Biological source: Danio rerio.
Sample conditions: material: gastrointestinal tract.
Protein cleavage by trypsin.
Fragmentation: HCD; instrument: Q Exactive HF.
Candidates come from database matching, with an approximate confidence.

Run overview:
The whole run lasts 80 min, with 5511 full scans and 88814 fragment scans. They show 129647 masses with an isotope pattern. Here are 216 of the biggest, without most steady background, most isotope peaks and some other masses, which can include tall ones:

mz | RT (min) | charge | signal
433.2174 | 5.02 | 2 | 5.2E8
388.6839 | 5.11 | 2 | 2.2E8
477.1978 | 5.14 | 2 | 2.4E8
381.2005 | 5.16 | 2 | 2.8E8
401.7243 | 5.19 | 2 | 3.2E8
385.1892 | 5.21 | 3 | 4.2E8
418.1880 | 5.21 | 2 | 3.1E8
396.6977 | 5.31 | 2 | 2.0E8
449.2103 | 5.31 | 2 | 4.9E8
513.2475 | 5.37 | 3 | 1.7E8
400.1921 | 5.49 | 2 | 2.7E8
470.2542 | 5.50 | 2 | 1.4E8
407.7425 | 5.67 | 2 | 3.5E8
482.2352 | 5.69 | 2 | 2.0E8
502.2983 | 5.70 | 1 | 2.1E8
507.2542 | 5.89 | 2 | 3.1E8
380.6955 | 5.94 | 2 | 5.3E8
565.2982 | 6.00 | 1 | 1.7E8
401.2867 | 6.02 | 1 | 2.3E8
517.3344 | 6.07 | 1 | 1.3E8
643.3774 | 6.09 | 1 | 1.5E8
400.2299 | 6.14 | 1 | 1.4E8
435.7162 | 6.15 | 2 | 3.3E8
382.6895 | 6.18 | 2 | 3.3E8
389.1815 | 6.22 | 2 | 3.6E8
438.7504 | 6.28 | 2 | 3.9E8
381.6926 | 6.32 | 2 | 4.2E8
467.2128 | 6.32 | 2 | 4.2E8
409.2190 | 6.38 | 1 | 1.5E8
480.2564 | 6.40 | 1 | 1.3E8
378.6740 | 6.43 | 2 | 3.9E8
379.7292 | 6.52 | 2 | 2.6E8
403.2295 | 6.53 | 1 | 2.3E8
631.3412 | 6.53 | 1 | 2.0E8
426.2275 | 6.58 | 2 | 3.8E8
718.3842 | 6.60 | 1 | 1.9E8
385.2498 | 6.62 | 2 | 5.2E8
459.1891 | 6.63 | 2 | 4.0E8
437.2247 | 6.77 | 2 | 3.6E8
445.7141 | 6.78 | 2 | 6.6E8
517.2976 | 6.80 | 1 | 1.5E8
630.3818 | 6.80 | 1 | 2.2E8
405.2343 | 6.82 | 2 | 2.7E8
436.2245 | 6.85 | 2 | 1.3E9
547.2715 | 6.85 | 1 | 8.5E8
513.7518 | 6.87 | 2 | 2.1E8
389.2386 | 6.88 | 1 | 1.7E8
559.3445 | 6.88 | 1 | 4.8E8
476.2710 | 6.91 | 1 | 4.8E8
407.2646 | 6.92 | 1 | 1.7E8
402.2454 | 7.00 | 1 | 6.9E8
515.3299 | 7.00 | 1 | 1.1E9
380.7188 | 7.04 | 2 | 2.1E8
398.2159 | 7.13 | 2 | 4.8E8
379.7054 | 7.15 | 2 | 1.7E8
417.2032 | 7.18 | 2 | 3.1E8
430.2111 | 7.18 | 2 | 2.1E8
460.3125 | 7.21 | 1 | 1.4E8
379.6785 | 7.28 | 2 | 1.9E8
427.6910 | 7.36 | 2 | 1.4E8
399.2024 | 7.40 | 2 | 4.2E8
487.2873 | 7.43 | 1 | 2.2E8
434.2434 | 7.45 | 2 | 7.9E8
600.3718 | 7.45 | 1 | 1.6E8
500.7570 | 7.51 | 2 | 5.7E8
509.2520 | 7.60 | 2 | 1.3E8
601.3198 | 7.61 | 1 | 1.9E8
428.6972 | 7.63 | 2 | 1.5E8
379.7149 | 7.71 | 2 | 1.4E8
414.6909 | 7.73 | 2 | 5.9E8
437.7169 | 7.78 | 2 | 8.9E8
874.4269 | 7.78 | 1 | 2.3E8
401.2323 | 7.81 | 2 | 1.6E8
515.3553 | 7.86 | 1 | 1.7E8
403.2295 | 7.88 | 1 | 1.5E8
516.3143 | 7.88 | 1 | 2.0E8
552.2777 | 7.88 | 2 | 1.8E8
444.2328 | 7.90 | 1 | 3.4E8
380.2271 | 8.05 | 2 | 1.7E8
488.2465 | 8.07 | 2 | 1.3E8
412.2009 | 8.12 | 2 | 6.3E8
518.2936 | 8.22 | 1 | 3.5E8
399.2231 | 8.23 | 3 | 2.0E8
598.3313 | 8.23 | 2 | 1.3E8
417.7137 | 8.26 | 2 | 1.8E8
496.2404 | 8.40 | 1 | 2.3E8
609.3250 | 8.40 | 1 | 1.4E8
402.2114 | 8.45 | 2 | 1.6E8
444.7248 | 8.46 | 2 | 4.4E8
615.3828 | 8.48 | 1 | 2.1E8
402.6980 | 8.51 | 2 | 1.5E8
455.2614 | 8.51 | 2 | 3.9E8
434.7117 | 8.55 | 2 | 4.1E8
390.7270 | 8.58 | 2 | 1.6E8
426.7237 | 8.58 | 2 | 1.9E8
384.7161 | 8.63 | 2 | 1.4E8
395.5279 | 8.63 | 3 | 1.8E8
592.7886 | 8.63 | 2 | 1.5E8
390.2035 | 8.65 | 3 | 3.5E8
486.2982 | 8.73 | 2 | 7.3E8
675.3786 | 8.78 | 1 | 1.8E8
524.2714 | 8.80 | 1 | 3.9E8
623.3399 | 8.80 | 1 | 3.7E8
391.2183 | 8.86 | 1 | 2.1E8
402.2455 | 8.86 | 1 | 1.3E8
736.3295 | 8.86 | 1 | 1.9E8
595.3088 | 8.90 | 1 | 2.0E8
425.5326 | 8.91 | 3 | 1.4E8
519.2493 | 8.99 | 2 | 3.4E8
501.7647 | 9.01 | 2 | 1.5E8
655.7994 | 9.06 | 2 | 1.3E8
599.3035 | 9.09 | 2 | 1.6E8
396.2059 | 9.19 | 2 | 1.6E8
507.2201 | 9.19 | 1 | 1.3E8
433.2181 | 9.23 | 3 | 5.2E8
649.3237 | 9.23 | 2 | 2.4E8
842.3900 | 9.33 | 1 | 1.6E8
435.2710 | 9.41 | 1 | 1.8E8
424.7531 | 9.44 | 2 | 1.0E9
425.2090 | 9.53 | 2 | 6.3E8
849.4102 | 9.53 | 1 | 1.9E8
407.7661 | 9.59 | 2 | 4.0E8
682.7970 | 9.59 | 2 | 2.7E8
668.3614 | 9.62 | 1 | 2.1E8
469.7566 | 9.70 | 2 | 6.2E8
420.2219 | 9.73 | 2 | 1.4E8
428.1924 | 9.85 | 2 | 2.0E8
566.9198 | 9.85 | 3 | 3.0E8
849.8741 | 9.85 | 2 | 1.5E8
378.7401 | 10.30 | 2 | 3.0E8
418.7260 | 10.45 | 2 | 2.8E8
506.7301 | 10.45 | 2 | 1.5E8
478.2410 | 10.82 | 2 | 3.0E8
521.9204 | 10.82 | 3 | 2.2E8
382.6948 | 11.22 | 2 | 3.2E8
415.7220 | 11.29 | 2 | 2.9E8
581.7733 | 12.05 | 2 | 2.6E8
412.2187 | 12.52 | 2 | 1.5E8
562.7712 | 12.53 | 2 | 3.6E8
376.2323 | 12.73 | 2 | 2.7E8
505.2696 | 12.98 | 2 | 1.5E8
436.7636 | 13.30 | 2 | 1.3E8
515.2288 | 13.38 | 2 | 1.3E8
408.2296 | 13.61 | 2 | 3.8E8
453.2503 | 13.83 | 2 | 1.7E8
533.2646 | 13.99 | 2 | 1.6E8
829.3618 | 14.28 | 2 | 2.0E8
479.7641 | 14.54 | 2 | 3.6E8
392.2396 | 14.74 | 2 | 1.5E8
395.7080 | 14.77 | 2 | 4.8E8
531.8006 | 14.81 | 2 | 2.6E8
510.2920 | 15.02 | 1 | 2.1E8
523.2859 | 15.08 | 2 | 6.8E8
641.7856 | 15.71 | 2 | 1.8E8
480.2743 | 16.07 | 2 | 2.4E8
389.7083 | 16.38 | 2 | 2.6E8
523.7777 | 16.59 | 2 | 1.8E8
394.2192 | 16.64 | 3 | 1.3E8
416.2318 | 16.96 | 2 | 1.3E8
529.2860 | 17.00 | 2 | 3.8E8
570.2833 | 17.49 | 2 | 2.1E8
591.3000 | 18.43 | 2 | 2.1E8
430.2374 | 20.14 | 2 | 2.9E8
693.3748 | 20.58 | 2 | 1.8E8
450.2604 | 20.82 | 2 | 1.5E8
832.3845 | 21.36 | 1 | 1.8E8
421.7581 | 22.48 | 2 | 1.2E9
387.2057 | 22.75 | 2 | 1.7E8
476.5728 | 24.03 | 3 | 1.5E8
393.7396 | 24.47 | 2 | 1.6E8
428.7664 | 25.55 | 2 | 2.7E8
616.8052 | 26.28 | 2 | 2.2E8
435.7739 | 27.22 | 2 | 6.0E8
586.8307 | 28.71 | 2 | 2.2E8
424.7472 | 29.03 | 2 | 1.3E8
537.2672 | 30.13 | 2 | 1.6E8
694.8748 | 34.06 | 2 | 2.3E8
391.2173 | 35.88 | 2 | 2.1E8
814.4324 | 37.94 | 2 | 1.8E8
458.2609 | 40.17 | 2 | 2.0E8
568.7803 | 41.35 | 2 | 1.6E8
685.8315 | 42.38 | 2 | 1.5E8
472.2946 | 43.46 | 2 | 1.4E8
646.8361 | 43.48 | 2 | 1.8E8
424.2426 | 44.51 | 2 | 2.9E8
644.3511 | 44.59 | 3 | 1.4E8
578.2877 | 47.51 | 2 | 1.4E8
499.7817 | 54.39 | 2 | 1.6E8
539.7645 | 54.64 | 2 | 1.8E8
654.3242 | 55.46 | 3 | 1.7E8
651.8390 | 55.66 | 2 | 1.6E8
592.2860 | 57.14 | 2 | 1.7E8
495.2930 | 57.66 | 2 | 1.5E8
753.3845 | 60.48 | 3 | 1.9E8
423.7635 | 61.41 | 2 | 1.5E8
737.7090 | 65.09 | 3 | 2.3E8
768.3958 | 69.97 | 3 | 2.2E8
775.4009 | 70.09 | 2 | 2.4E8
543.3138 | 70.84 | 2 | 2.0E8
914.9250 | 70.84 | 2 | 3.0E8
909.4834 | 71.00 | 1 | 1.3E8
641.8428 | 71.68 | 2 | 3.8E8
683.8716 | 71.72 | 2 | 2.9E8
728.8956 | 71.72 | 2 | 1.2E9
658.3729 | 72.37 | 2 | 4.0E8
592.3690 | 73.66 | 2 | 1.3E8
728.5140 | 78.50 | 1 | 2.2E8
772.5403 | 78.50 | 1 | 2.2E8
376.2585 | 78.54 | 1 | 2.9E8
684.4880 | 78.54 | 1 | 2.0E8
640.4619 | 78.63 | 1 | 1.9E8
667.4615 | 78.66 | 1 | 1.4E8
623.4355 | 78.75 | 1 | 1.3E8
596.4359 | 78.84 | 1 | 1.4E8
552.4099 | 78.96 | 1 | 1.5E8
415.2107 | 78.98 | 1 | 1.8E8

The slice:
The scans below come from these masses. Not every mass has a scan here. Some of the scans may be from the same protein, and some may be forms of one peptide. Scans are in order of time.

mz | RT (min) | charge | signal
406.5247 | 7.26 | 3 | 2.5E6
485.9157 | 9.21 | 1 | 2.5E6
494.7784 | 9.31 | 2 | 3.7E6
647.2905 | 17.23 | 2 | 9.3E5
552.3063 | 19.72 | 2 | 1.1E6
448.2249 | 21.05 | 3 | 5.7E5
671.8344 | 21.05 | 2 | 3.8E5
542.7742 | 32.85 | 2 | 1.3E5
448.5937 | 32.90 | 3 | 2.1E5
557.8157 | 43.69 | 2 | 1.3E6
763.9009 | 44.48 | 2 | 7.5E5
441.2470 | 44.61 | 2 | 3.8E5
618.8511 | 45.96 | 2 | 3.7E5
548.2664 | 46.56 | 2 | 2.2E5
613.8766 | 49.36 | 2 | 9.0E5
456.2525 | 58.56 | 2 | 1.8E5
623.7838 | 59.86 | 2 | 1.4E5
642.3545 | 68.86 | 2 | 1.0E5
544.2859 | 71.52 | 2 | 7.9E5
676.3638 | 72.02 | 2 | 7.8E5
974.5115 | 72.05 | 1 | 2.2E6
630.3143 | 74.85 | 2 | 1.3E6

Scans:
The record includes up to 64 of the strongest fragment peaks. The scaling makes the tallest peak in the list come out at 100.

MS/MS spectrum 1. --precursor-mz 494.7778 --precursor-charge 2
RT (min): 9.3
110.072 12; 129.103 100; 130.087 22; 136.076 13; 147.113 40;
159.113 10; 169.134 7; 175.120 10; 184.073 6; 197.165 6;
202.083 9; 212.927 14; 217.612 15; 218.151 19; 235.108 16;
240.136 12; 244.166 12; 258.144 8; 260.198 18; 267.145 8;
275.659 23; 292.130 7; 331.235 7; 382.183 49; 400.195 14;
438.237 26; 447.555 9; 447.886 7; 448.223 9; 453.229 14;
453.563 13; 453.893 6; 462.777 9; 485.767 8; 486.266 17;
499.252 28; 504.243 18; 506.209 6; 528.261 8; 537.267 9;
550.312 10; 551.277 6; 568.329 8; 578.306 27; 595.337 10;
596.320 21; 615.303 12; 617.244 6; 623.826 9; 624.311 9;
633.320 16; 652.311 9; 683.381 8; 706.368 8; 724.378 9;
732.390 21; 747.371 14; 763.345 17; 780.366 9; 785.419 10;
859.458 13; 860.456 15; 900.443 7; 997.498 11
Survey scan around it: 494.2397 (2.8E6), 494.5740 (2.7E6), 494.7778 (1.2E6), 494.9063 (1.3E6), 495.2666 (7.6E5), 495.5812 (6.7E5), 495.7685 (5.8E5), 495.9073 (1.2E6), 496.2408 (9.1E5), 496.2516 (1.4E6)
Putative peptide: KINELM[+15.9949]PK
P(correct): 90%
Protein: Mesencephalic astrocyte-derived neurotrophic factor precursor (manf, Q08CA7)
Matched peaks: 147.11: y1; 244.17: y2; 747.37: y6; 860.46: y7; 129.10: y1-H2O; 130.09: y1-NH3; 462.78: precursor-CH4SO++; 486.27: precursor-NH3++

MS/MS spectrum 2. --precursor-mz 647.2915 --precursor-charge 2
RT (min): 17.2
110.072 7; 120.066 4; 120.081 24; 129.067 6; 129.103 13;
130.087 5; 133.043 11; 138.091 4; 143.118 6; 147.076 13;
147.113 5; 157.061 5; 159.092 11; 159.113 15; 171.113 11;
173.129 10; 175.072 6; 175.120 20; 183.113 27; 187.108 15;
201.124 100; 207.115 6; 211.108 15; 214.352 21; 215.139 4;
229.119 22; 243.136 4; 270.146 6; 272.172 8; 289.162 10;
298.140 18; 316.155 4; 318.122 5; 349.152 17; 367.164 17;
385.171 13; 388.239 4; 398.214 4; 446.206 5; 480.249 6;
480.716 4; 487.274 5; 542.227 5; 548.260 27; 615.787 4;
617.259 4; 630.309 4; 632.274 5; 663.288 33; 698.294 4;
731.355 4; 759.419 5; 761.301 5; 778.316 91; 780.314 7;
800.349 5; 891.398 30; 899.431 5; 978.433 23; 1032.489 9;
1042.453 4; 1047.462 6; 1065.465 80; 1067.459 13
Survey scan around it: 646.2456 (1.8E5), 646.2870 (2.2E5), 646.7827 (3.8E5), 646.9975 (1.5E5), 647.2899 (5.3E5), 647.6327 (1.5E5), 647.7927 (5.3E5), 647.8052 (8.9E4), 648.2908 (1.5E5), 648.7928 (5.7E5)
Putative peptide: EVSSIDDC[+57.0215]VNR
P(correct): 99%
Protein: EPS8-like 3b (eps8l3b, B8JIS3)
Matched peaks: 175.12: y1; 289.16: y2; 548.26: y4; 663.29: y5; 778.32: y6; 891.40: y7; 446.21: y7++; 978.43: y8; 1065.47: y9; 229.12: b2; 480.72: y8-H2O++; 1047.46: y9-H2O; 211.11: b2-H2O; 298.14: b3-H2O; 385.17: b4-H2O; 201.12: a2; 147.08: internal SS-CO; 157.06: internal SS-H2O; 159.11: internal VS-CO; 175.07: internal SS; 187.11: internal VS; 133.04: imm(C(cam))

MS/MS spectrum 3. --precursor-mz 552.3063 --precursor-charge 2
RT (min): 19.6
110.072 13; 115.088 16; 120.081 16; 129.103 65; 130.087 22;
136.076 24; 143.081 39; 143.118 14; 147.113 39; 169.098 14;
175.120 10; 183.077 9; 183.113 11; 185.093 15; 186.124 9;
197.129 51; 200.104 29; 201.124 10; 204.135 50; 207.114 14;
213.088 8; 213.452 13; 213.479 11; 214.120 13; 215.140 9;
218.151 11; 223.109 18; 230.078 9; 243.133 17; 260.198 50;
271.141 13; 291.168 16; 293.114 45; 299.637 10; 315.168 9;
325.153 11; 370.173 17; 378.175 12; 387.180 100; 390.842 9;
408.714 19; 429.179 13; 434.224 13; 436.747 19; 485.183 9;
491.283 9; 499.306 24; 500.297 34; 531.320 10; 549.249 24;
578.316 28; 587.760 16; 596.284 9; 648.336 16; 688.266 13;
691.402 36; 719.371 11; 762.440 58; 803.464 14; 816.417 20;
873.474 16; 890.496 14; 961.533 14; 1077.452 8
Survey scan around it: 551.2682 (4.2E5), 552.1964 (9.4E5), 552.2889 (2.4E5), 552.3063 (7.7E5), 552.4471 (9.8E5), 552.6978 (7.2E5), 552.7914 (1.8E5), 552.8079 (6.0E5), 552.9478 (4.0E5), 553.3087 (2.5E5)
Putative peptide: AAAQALSSIGSK
P(correct): 98%
Protein: Phosphopantothenate--cysteine ligase (ppcs, Q1JPU8)
Matched peaks: 147.11: y1; 291.17: y3; 491.28: y5; 578.32: y6; 691.40: y7; 762.44: y8; 890.50: y9; 961.53: y10; 143.08: b2; 214.12: b3; 129.10: y1-H2O; 130.09: y1-NH3; 873.47: y9-NH3; 436.75: y9-H2O++; 325.15: b4-NH3; 115.09: a2; 186.12: a3; 271.14: internal AAQ

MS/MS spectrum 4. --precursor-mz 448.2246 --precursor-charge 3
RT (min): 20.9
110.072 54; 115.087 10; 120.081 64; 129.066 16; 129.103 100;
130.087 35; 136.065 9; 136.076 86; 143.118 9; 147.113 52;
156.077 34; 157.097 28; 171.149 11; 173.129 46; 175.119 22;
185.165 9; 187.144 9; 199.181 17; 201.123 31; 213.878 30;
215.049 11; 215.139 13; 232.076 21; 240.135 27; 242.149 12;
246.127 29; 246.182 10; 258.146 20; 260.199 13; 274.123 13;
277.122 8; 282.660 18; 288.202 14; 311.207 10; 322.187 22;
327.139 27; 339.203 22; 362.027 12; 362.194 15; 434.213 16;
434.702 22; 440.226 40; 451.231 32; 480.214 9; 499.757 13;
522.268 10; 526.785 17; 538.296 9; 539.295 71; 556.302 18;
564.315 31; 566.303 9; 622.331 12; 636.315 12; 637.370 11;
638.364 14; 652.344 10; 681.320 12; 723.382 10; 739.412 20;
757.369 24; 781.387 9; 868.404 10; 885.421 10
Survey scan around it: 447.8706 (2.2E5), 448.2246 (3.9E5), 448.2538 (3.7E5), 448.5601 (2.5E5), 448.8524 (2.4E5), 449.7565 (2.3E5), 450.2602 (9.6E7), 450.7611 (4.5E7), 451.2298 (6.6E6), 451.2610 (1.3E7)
Putative peptide: AC[+57.0215]LLQHDC[+57.0215]VVK
P(correct): 99%
Protein: Cytochrome c oxidase assembly factor 5 (coa5, Q0P451)
Matched peaks: 147.11: y1; 246.18: y2; 173.13: y3++; 757.37: y6; 885.42: y7; 499.76: y8++; 556.30: y9++; 636.32: y10++; 232.08: b2; 129.10: y1-H2O; 130.09: y1-NH3; 868.40: y7-NH3; 434.21: y7-H2O++; 434.70: y7-NH3++; 110.07: imm(H)

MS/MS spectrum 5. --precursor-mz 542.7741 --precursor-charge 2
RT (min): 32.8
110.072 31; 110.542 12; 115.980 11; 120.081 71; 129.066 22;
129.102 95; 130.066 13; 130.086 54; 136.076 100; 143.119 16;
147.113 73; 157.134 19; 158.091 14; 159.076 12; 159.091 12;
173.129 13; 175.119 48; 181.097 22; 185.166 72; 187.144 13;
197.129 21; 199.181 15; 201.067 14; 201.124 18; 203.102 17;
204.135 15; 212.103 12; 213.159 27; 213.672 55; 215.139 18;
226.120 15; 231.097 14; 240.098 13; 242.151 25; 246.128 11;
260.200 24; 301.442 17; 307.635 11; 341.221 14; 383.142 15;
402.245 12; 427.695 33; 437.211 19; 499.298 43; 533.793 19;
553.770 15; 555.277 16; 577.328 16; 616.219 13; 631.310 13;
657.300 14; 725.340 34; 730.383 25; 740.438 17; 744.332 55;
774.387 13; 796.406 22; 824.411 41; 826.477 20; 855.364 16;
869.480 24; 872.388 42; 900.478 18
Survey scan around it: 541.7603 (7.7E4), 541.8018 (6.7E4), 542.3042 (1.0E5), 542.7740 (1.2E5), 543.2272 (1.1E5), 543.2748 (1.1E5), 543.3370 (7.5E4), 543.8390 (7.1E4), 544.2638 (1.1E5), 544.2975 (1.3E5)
Putative peptide: VLQSGYFDR
P(correct): 98%
Protein: Caprin-1b (caprin1b, Q802U4)
Matched peaks: 175.12: y1; 437.21: y3; 657.30: y5; 744.33: y6; 872.39: y7; 213.16: b2; 341.22: b3; 158.09: y1-NH3; 855.36: y7-NH3; 427.70: y7-H2O++; 631.31: b6-NH3; 185.17: a2; 120.08: imm(F); 136.08: imm(Y)

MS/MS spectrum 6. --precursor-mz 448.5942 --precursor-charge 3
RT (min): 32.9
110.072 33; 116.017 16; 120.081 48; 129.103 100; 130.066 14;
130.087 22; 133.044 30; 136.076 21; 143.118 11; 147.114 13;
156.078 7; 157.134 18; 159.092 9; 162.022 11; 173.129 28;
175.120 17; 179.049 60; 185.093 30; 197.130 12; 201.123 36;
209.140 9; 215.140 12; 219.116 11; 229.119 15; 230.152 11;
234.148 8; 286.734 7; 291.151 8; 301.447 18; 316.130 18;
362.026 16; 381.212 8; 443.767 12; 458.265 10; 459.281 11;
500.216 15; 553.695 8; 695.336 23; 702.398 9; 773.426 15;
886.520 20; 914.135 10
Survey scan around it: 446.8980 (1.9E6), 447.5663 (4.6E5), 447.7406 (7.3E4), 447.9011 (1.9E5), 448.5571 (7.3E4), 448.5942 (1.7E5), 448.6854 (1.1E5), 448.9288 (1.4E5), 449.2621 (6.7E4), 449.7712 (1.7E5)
Putative peptide: TKEVLAAHLFSK
P(correct): 99%
Protein: Unconventional myosin-VIIa isoform X1 (myo7bb, A0A8M9PKU5)
Matched peaks: 147.11: y1; 234.15: y2; 381.21: y3; 702.40: y6; 773.43: y7; 886.52: y8; 443.77: y8++; 230.15: b2; 458.27: b4; 129.10: y1-H2O; 130.09: y1-NH3; 110.07: imm(H); 120.08: imm(F)

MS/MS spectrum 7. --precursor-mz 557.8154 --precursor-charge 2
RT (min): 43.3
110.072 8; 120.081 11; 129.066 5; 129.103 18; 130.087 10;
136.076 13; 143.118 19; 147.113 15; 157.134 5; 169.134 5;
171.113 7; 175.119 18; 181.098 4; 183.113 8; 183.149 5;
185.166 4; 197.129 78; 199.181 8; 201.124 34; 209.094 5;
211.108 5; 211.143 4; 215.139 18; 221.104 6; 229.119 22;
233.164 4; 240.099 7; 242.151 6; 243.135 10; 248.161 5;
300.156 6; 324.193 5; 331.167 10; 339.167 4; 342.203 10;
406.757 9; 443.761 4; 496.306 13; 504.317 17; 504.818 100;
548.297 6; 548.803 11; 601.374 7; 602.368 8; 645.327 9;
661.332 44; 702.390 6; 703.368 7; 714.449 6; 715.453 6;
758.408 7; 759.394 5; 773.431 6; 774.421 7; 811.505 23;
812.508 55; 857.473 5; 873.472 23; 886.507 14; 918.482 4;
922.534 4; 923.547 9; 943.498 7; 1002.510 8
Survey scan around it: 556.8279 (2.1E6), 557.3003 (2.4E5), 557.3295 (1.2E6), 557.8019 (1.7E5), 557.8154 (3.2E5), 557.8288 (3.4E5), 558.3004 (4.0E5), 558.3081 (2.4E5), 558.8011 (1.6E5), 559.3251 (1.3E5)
Relative to scan 6, this peptide measures about 229.14 Da lighter. The peaks in common include scan 6's y1, y6, y7, y8 and y8++. Moved by the same mass: scan 6's b4 to 229.12 (b2 here).
Putative peptide: EVLAAHLFSK
P(correct): 90%
Protein: Unconventional myosin-VIIa isoform X1 (myo7bb, A0A8M9PKU5)
Matched peaks: 147.11: y1; 702.39: y6; 773.43: y7; 886.51: y8; 443.76: y8++; 229.12: b2; 342.20: b3; 129.10: y1-H2O; 130.09: y1-NH3; 211.11: b2-H2O; 324.19: b3-H2O; 201.12: a2; 548.80: precursor-H2O++; 110.07: imm(H); 120.08: imm(F)

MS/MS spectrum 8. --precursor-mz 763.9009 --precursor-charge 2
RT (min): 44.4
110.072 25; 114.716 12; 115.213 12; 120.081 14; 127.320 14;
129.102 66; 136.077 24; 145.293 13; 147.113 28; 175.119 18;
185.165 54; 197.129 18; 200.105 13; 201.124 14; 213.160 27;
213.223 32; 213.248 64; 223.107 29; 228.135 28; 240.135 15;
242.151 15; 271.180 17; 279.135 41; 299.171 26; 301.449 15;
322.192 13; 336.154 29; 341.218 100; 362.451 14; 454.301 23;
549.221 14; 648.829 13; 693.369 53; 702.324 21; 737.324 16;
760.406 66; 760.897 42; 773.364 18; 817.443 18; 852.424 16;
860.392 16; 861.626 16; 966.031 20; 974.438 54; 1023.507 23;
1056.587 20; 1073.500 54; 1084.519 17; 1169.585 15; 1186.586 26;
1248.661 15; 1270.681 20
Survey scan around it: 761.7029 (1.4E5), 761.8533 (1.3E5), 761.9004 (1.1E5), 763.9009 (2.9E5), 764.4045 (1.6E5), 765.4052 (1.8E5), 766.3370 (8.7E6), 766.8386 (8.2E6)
Putative peptide: LVQLVNSAHTQGPY
P(correct): 99%
Protein: Unconventional myosin-VIIa isoform X1 (myo7bb, A0A8M9PKU5)
Matched peaks: 279.14: y2; 336.15: y3; 702.32: y6; 773.36: y7; 860.39: y8; 974.44: y9; 1073.50: y10; 1186.59: y11; 213.16: b2; 341.22: b3; 454.30: b4; 1248.66: b12; 648.83: y12-H2O++; 185.17: a2; 110.07: imm(H); 136.08: imm(Y)

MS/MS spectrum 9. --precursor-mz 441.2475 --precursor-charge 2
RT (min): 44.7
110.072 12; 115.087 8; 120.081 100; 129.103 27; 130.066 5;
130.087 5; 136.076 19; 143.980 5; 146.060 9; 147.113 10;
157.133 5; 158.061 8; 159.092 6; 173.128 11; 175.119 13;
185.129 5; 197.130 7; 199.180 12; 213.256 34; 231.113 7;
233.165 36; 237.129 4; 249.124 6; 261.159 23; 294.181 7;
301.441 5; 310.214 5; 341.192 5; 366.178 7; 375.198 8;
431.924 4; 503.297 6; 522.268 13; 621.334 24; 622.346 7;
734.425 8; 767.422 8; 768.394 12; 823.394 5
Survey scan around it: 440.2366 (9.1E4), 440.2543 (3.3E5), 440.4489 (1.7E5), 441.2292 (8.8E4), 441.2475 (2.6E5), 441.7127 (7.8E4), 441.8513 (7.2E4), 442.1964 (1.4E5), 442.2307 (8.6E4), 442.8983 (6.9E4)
Putative peptide: FLNFVNK
P(correct): 98%
Protein: Aspartyl aminopeptidase (dnpep, F1QRP8)
Matched peaks: 147.11: y1; 734.43: y6; 261.16: b2; 375.20: b3; 522.27: b4; 621.33: b5; 129.10: y1-H2O; 130.09: y1-NH3; 233.17: a2; 120.08: imm(F)

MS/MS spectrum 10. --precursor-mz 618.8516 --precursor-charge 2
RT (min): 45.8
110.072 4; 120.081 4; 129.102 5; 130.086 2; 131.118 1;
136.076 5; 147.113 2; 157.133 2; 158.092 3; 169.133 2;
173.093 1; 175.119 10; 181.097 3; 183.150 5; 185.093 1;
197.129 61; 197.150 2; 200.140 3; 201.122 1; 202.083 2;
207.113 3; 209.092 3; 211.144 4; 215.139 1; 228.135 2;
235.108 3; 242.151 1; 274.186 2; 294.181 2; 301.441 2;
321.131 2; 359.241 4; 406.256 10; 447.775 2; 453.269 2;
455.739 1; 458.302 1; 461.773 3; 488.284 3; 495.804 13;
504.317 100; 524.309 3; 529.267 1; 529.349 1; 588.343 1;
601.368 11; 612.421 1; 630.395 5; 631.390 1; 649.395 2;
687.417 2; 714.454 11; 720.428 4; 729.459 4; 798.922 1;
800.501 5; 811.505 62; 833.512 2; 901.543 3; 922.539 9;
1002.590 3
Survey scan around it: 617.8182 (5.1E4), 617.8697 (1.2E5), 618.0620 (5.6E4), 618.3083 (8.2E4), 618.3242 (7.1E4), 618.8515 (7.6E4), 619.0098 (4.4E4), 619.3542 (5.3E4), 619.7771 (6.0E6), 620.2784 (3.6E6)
Putative peptide: YATTAVTAAVLR
P(correct): 90%
Protein: Aspartyl aminopeptidase (dnpep, F1QRP8)
Matched peaks: 175.12: y1; 458.30: y4; 529.35: y5; 630.40: y6; 729.46: y7; 800.50: y8; 901.54: y9; 1002.59: y10; 235.11: b2; 158.09: y1-NH3; 207.11: a2; 136.08: imm(Y)

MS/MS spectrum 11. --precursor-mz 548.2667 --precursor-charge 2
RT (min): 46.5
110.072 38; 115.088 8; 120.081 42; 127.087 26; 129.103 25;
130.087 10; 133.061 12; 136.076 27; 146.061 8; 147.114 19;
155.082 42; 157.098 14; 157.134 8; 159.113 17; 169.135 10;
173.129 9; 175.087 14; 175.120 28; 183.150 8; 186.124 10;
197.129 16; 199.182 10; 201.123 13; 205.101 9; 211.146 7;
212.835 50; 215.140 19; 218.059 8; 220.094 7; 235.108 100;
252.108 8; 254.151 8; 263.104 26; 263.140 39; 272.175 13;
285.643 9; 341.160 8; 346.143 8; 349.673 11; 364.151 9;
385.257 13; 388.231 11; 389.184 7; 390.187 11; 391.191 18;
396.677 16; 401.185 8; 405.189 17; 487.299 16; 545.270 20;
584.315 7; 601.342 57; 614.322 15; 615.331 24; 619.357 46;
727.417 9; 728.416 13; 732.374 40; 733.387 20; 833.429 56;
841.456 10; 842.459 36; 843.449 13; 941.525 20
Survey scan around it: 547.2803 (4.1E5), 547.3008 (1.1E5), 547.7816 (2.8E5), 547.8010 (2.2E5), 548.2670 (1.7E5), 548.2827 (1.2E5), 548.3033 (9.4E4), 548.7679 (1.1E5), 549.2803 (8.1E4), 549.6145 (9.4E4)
Putative peptide: DFTMNVNVR
P(correct): 99%
Protein: Dehydrogenase/reductase SDR family member 6 (bdh2, Q561X9)
Matched peaks: 175.12: y1; 388.23: y3; 487.30: y4; 601.34: y5; 833.43: y7; 263.10: b2; 364.15: b3; 584.32: y5-NH3; 346.14: b3-H2O; 235.11: a2; 120.08: imm(F)

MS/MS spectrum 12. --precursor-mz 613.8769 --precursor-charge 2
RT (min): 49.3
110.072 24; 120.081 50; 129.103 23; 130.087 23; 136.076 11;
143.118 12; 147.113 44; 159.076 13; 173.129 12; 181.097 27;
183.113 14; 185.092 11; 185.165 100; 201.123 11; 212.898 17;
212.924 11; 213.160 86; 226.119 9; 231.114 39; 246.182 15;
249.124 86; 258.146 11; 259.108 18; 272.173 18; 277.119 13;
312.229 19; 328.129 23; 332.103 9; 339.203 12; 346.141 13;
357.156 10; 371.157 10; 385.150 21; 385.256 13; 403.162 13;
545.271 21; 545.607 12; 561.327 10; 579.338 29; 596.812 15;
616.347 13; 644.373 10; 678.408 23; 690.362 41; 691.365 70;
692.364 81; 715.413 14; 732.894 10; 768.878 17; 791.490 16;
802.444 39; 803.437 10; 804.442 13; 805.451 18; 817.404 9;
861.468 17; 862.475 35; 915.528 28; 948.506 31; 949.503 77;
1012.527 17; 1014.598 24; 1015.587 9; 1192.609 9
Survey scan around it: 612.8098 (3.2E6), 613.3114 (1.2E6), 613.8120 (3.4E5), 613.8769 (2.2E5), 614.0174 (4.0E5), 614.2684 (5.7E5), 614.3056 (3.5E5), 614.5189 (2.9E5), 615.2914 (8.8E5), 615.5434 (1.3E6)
Putative peptide: VIVLSAAAQGIGK
P(correct): 99%
Protein: Dehydrogenase/reductase SDR family member 6 (bdh2, Q561X9)
Matched peaks: 147.11: y1; 644.37: y7; 715.41: y8; 802.44: y9; 915.53: y10; 1014.60: y11; 213.16: b2; 312.23: b3; 129.10: y1-H2O; 130.09: y1-NH3; 185.17: a2

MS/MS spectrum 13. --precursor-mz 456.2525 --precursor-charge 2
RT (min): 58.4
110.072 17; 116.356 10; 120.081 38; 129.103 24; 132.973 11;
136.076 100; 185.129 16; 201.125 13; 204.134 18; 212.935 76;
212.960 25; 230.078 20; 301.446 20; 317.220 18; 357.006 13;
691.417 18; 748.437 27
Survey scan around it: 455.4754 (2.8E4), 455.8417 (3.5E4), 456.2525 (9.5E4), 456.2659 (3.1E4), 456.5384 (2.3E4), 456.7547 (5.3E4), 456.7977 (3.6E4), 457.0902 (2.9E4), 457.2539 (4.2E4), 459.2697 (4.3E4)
Putative peptide: YGFNILGK
P(correct): 90%
Protein: EPS8-like 3b (eps8l3b, B8JIS3)
Matched peaks: 204.13: y2; 317.22: y3; 691.42: y6; 748.44: y7; 129.10: y1-H2O; 120.08: imm(F); 136.08: imm(Y)

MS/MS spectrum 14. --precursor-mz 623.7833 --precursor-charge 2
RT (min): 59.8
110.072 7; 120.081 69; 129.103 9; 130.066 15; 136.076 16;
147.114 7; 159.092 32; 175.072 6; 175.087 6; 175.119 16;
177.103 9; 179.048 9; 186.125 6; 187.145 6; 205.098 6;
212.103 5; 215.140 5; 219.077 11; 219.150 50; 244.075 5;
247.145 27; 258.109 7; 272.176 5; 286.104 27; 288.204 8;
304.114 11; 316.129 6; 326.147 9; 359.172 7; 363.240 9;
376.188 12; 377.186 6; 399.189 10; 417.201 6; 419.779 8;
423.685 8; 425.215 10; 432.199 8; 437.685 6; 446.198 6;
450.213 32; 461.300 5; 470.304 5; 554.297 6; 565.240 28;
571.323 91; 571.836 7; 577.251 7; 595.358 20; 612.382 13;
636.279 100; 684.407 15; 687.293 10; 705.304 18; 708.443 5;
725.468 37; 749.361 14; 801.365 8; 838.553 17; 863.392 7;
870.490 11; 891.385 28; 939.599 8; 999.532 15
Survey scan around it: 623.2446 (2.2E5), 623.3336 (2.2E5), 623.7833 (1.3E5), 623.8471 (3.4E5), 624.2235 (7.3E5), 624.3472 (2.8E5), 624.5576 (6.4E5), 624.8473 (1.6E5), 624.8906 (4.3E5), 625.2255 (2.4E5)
Putative peptide: SMQVAFFEC[+57.0215]K
P(correct): 90%
Protein: Cytochrome c oxidase assembly factor 5 (coa5, Q0P451)
Matched peaks: 147.11: y1; 801.37: y6; 219.08: b2; 446.20: b4; 129.10: y1-H2O; 565.24: y4-H2O; 120.08: imm(F)

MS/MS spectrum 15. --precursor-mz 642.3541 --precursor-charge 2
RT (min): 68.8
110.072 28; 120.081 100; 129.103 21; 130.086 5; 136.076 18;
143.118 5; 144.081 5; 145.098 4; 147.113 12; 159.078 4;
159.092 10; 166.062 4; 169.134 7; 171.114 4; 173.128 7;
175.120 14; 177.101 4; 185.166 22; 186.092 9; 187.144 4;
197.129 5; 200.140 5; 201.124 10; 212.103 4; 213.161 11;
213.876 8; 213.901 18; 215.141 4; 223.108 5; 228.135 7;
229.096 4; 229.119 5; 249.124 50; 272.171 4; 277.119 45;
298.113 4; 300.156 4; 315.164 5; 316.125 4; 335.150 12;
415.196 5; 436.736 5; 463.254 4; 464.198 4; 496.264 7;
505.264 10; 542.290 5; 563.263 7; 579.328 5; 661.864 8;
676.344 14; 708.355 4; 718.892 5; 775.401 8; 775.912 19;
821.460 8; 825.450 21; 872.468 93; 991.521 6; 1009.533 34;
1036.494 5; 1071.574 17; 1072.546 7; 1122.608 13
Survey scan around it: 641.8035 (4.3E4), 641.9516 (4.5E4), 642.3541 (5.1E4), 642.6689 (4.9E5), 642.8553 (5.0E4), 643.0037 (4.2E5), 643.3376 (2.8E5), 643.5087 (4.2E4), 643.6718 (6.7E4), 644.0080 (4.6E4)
Putative peptide: IVSYIESGIFR
P(correct): 35%
Other contenders: anything else [65%]
Protein: Short-chain dehydrogenase/reductase family 42E member 1 isoform X1 (sdr42e1, A0AC58HTV8), if the peptide is right
Matched peaks: 175.12: y1; 579.33: y5; 821.46: y7; 213.16: b2; 463.25: b4; 185.17: a2; 120.08: imm(F); 136.08: imm(Y)
Further peaks fit a co-eluting peptide: FEVNNSLLHPVIVEC[+57.0215]R (3+), giving 277.12: b2; 335.15: y2; 464.20: y3; 563.26: y4; 676.34: y5; 872.47: y7; 1009.53: y8; 1122.61: y9

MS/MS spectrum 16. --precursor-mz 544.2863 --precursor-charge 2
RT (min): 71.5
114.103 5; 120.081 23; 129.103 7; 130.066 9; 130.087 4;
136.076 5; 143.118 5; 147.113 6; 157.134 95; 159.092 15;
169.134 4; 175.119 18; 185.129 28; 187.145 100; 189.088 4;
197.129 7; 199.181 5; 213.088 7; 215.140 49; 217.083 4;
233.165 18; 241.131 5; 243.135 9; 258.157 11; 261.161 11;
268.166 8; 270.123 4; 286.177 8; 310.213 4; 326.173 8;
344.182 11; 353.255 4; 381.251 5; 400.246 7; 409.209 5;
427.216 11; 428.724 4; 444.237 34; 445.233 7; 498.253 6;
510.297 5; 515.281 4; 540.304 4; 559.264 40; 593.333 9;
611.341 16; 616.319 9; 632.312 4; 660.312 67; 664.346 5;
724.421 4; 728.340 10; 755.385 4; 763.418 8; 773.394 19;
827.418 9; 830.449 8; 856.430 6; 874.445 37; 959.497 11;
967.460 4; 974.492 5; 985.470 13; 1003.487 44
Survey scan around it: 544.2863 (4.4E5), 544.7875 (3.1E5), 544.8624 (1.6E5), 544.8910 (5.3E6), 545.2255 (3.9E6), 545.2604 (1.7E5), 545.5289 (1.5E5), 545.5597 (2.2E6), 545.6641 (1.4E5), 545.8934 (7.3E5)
Putative peptide: LFVWM[+15.9949]FTK
P(correct): 90%
Protein: Unconventional myosin-VIIa isoform X1 (myo7bb, A0A8M9PKU5)
Matched peaks: 147.11: y1; 728.34: y5; 827.42: y6; 974.49: y7; 261.16: b2; 129.10: y1-H2O; 130.09: y1-NH3; 664.35: y5-CH4SO; 763.42: y6-CH4SO; 233.17: a2; 120.08: imm(F); 159.09: imm(W)

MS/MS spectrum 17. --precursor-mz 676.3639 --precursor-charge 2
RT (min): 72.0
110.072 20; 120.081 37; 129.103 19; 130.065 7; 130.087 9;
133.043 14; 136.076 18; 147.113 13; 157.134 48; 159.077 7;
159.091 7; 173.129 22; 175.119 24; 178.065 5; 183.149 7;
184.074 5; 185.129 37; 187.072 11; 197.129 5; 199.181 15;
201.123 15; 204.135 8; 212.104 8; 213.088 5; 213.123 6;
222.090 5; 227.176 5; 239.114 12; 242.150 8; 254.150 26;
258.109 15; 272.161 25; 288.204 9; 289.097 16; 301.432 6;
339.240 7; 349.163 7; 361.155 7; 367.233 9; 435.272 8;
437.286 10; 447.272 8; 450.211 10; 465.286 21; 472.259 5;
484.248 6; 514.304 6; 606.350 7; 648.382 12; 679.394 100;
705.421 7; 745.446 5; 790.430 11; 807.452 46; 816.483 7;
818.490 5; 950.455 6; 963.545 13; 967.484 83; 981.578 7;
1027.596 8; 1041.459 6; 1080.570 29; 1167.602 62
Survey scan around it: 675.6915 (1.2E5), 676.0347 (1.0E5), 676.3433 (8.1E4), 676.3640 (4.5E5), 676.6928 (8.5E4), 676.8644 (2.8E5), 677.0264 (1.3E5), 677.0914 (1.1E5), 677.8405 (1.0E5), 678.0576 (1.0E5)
Putative peptide: ALSLC[+57.0215]QPFFIR
P(correct): 99%
Protein: Unconventional myosin-VIIa isoform X1 (myo7bb, A0A8M9PKU5)
Matched peaks: 175.12: y1; 288.20: y2; 435.27: y3; 679.39: y5; 807.45: y6; 967.48: y7; 484.25: y7++; 1080.57: y8; 1167.60: y9; 185.13: b2; 272.16: b3; 790.43: y6-NH3; 950.46: y7-NH3; 254.15: b3-H2O; 367.23: b4-H2O; 157.13: a2; 173.13: internal LS-CO; 201.12: internal LS; 289.10: internal C[+57.0215]Q; 361.16: internal SLC[+57.0215]; 120.08: imm(F); 133.04: imm(C(cam))

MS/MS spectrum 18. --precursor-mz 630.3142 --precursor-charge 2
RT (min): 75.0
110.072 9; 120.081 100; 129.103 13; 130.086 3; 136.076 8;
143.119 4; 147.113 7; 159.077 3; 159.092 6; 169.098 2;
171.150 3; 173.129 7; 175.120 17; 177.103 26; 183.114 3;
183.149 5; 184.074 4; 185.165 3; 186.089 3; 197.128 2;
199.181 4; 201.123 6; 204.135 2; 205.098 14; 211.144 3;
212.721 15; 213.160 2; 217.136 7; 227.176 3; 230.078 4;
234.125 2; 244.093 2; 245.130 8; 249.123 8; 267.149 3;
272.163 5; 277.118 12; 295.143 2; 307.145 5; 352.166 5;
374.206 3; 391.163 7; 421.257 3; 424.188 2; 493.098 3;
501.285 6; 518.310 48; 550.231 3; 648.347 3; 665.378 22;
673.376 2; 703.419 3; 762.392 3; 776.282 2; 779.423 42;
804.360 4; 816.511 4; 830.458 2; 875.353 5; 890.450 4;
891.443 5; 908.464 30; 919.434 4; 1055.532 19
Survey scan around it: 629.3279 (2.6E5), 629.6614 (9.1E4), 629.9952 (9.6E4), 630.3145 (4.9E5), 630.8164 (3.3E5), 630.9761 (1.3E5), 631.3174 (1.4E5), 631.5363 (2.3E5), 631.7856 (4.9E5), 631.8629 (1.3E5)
Putative peptide: GFFENFPFVR
P(correct): 99%
Protein: Aspartyl aminopeptidase (dnpep, F1QRP8)
Matched peaks: 175.12: y1; 421.26: y3; 518.31: y4; 665.38: y5; 779.42: y6; 908.46: y7; 1055.53: y8; 205.10: b2; 352.17: b3; 501.29: y4-NH3; 648.35: y5-NH3; 762.39: y6-NH3; 890.45: y7-H2O; 891.44: y7-NH3; 177.10: a2; 217.14: internal FP-CO; 244.09: internal EN; 245.13: internal FP; 249.12: internal FE-CO; 267.15: internal FF-CO; 277.12: internal FE; 295.14: internal FF; 391.16: internal FEN; 424.19: internal FFE; 120.08: imm(F)

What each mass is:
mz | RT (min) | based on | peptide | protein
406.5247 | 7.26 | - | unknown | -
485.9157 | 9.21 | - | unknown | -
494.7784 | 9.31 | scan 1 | KINELM[+15.9949]PK | manf
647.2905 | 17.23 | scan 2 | EVSSIDDC[+57.0215]VNR | eps8l3b
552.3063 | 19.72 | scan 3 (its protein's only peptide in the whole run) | AAAQALSSIGSK | ppcs (rests on one peptide)
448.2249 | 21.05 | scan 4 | AC[+57.0215]LLQHDC[+57.0215]VVK | coa5
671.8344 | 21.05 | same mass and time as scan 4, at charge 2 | AC[+57.0215]LLQHDC[+57.0215]VVK | coa5
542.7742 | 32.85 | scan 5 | VLQSGYFDR | caprin1b
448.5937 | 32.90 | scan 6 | TKEVLAAHLFSK | myo7bb
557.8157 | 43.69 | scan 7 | EVLAAHLFSK | myo7bb
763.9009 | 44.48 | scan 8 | LVQLVNSAHTQGPY | myo7bb
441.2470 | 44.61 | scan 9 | FLNFVNK | dnpep
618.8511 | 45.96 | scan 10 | YATTAVTAAVLR | dnpep
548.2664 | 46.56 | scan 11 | DFTMNVNVR | bdh2
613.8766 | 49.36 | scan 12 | VIVLSAAAQGIGK | bdh2
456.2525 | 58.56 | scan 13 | YGFNILGK | eps8l3b
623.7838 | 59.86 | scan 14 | SMQVAFFEC[+57.0215]K | coa5
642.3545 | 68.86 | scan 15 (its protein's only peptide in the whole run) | IVSYIESGIFR (only a guess) | sdr42e1, if the peptide is right (rests on one peptide)
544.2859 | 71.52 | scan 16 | LFVWM[+15.9949]FTK | myo7bb
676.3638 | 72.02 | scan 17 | ALSLC[+57.0215]QPFFIR | myo7bb
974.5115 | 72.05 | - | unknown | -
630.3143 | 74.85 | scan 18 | GFFENFPFVR | dnpep

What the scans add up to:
- Scans 2 and 13: 2 peptides of EPS8-like 3b (eps8l3b, B8JIS3). These scans cover residues 65-75 and 327-334 of its 628 residues.
- Scans 4 and 14: 2 peptides of Cytochrome c oxidase assembly factor 5 (coa5, Q0P451). These scans cover residues 24-34 and 50-59 of its 75 residues.
- Scans 6, 7, 8, 16 and 17: 5 peptides of Unconventional myosin-VIIa isoform X1 (myo7bb, A0A8M9PKU5). These scans cover residues 402-409, 642-652, 1420-1433 and 2086-2097 of its 2160 residues.
- Scans 9, 10 and 18: 3 peptides of Aspartyl aminopeptidase (dnpep, F1QRP8). These scans cover residues 20-26, 380-391 and 459-468 of its 474 residues.
- Scans 11 and 12: 2 peptides of Dehydrogenase/reductase SDR family member 6 (bdh2, Q561X9). These scans cover residues 8-20 and 99-107 of its 245 residues.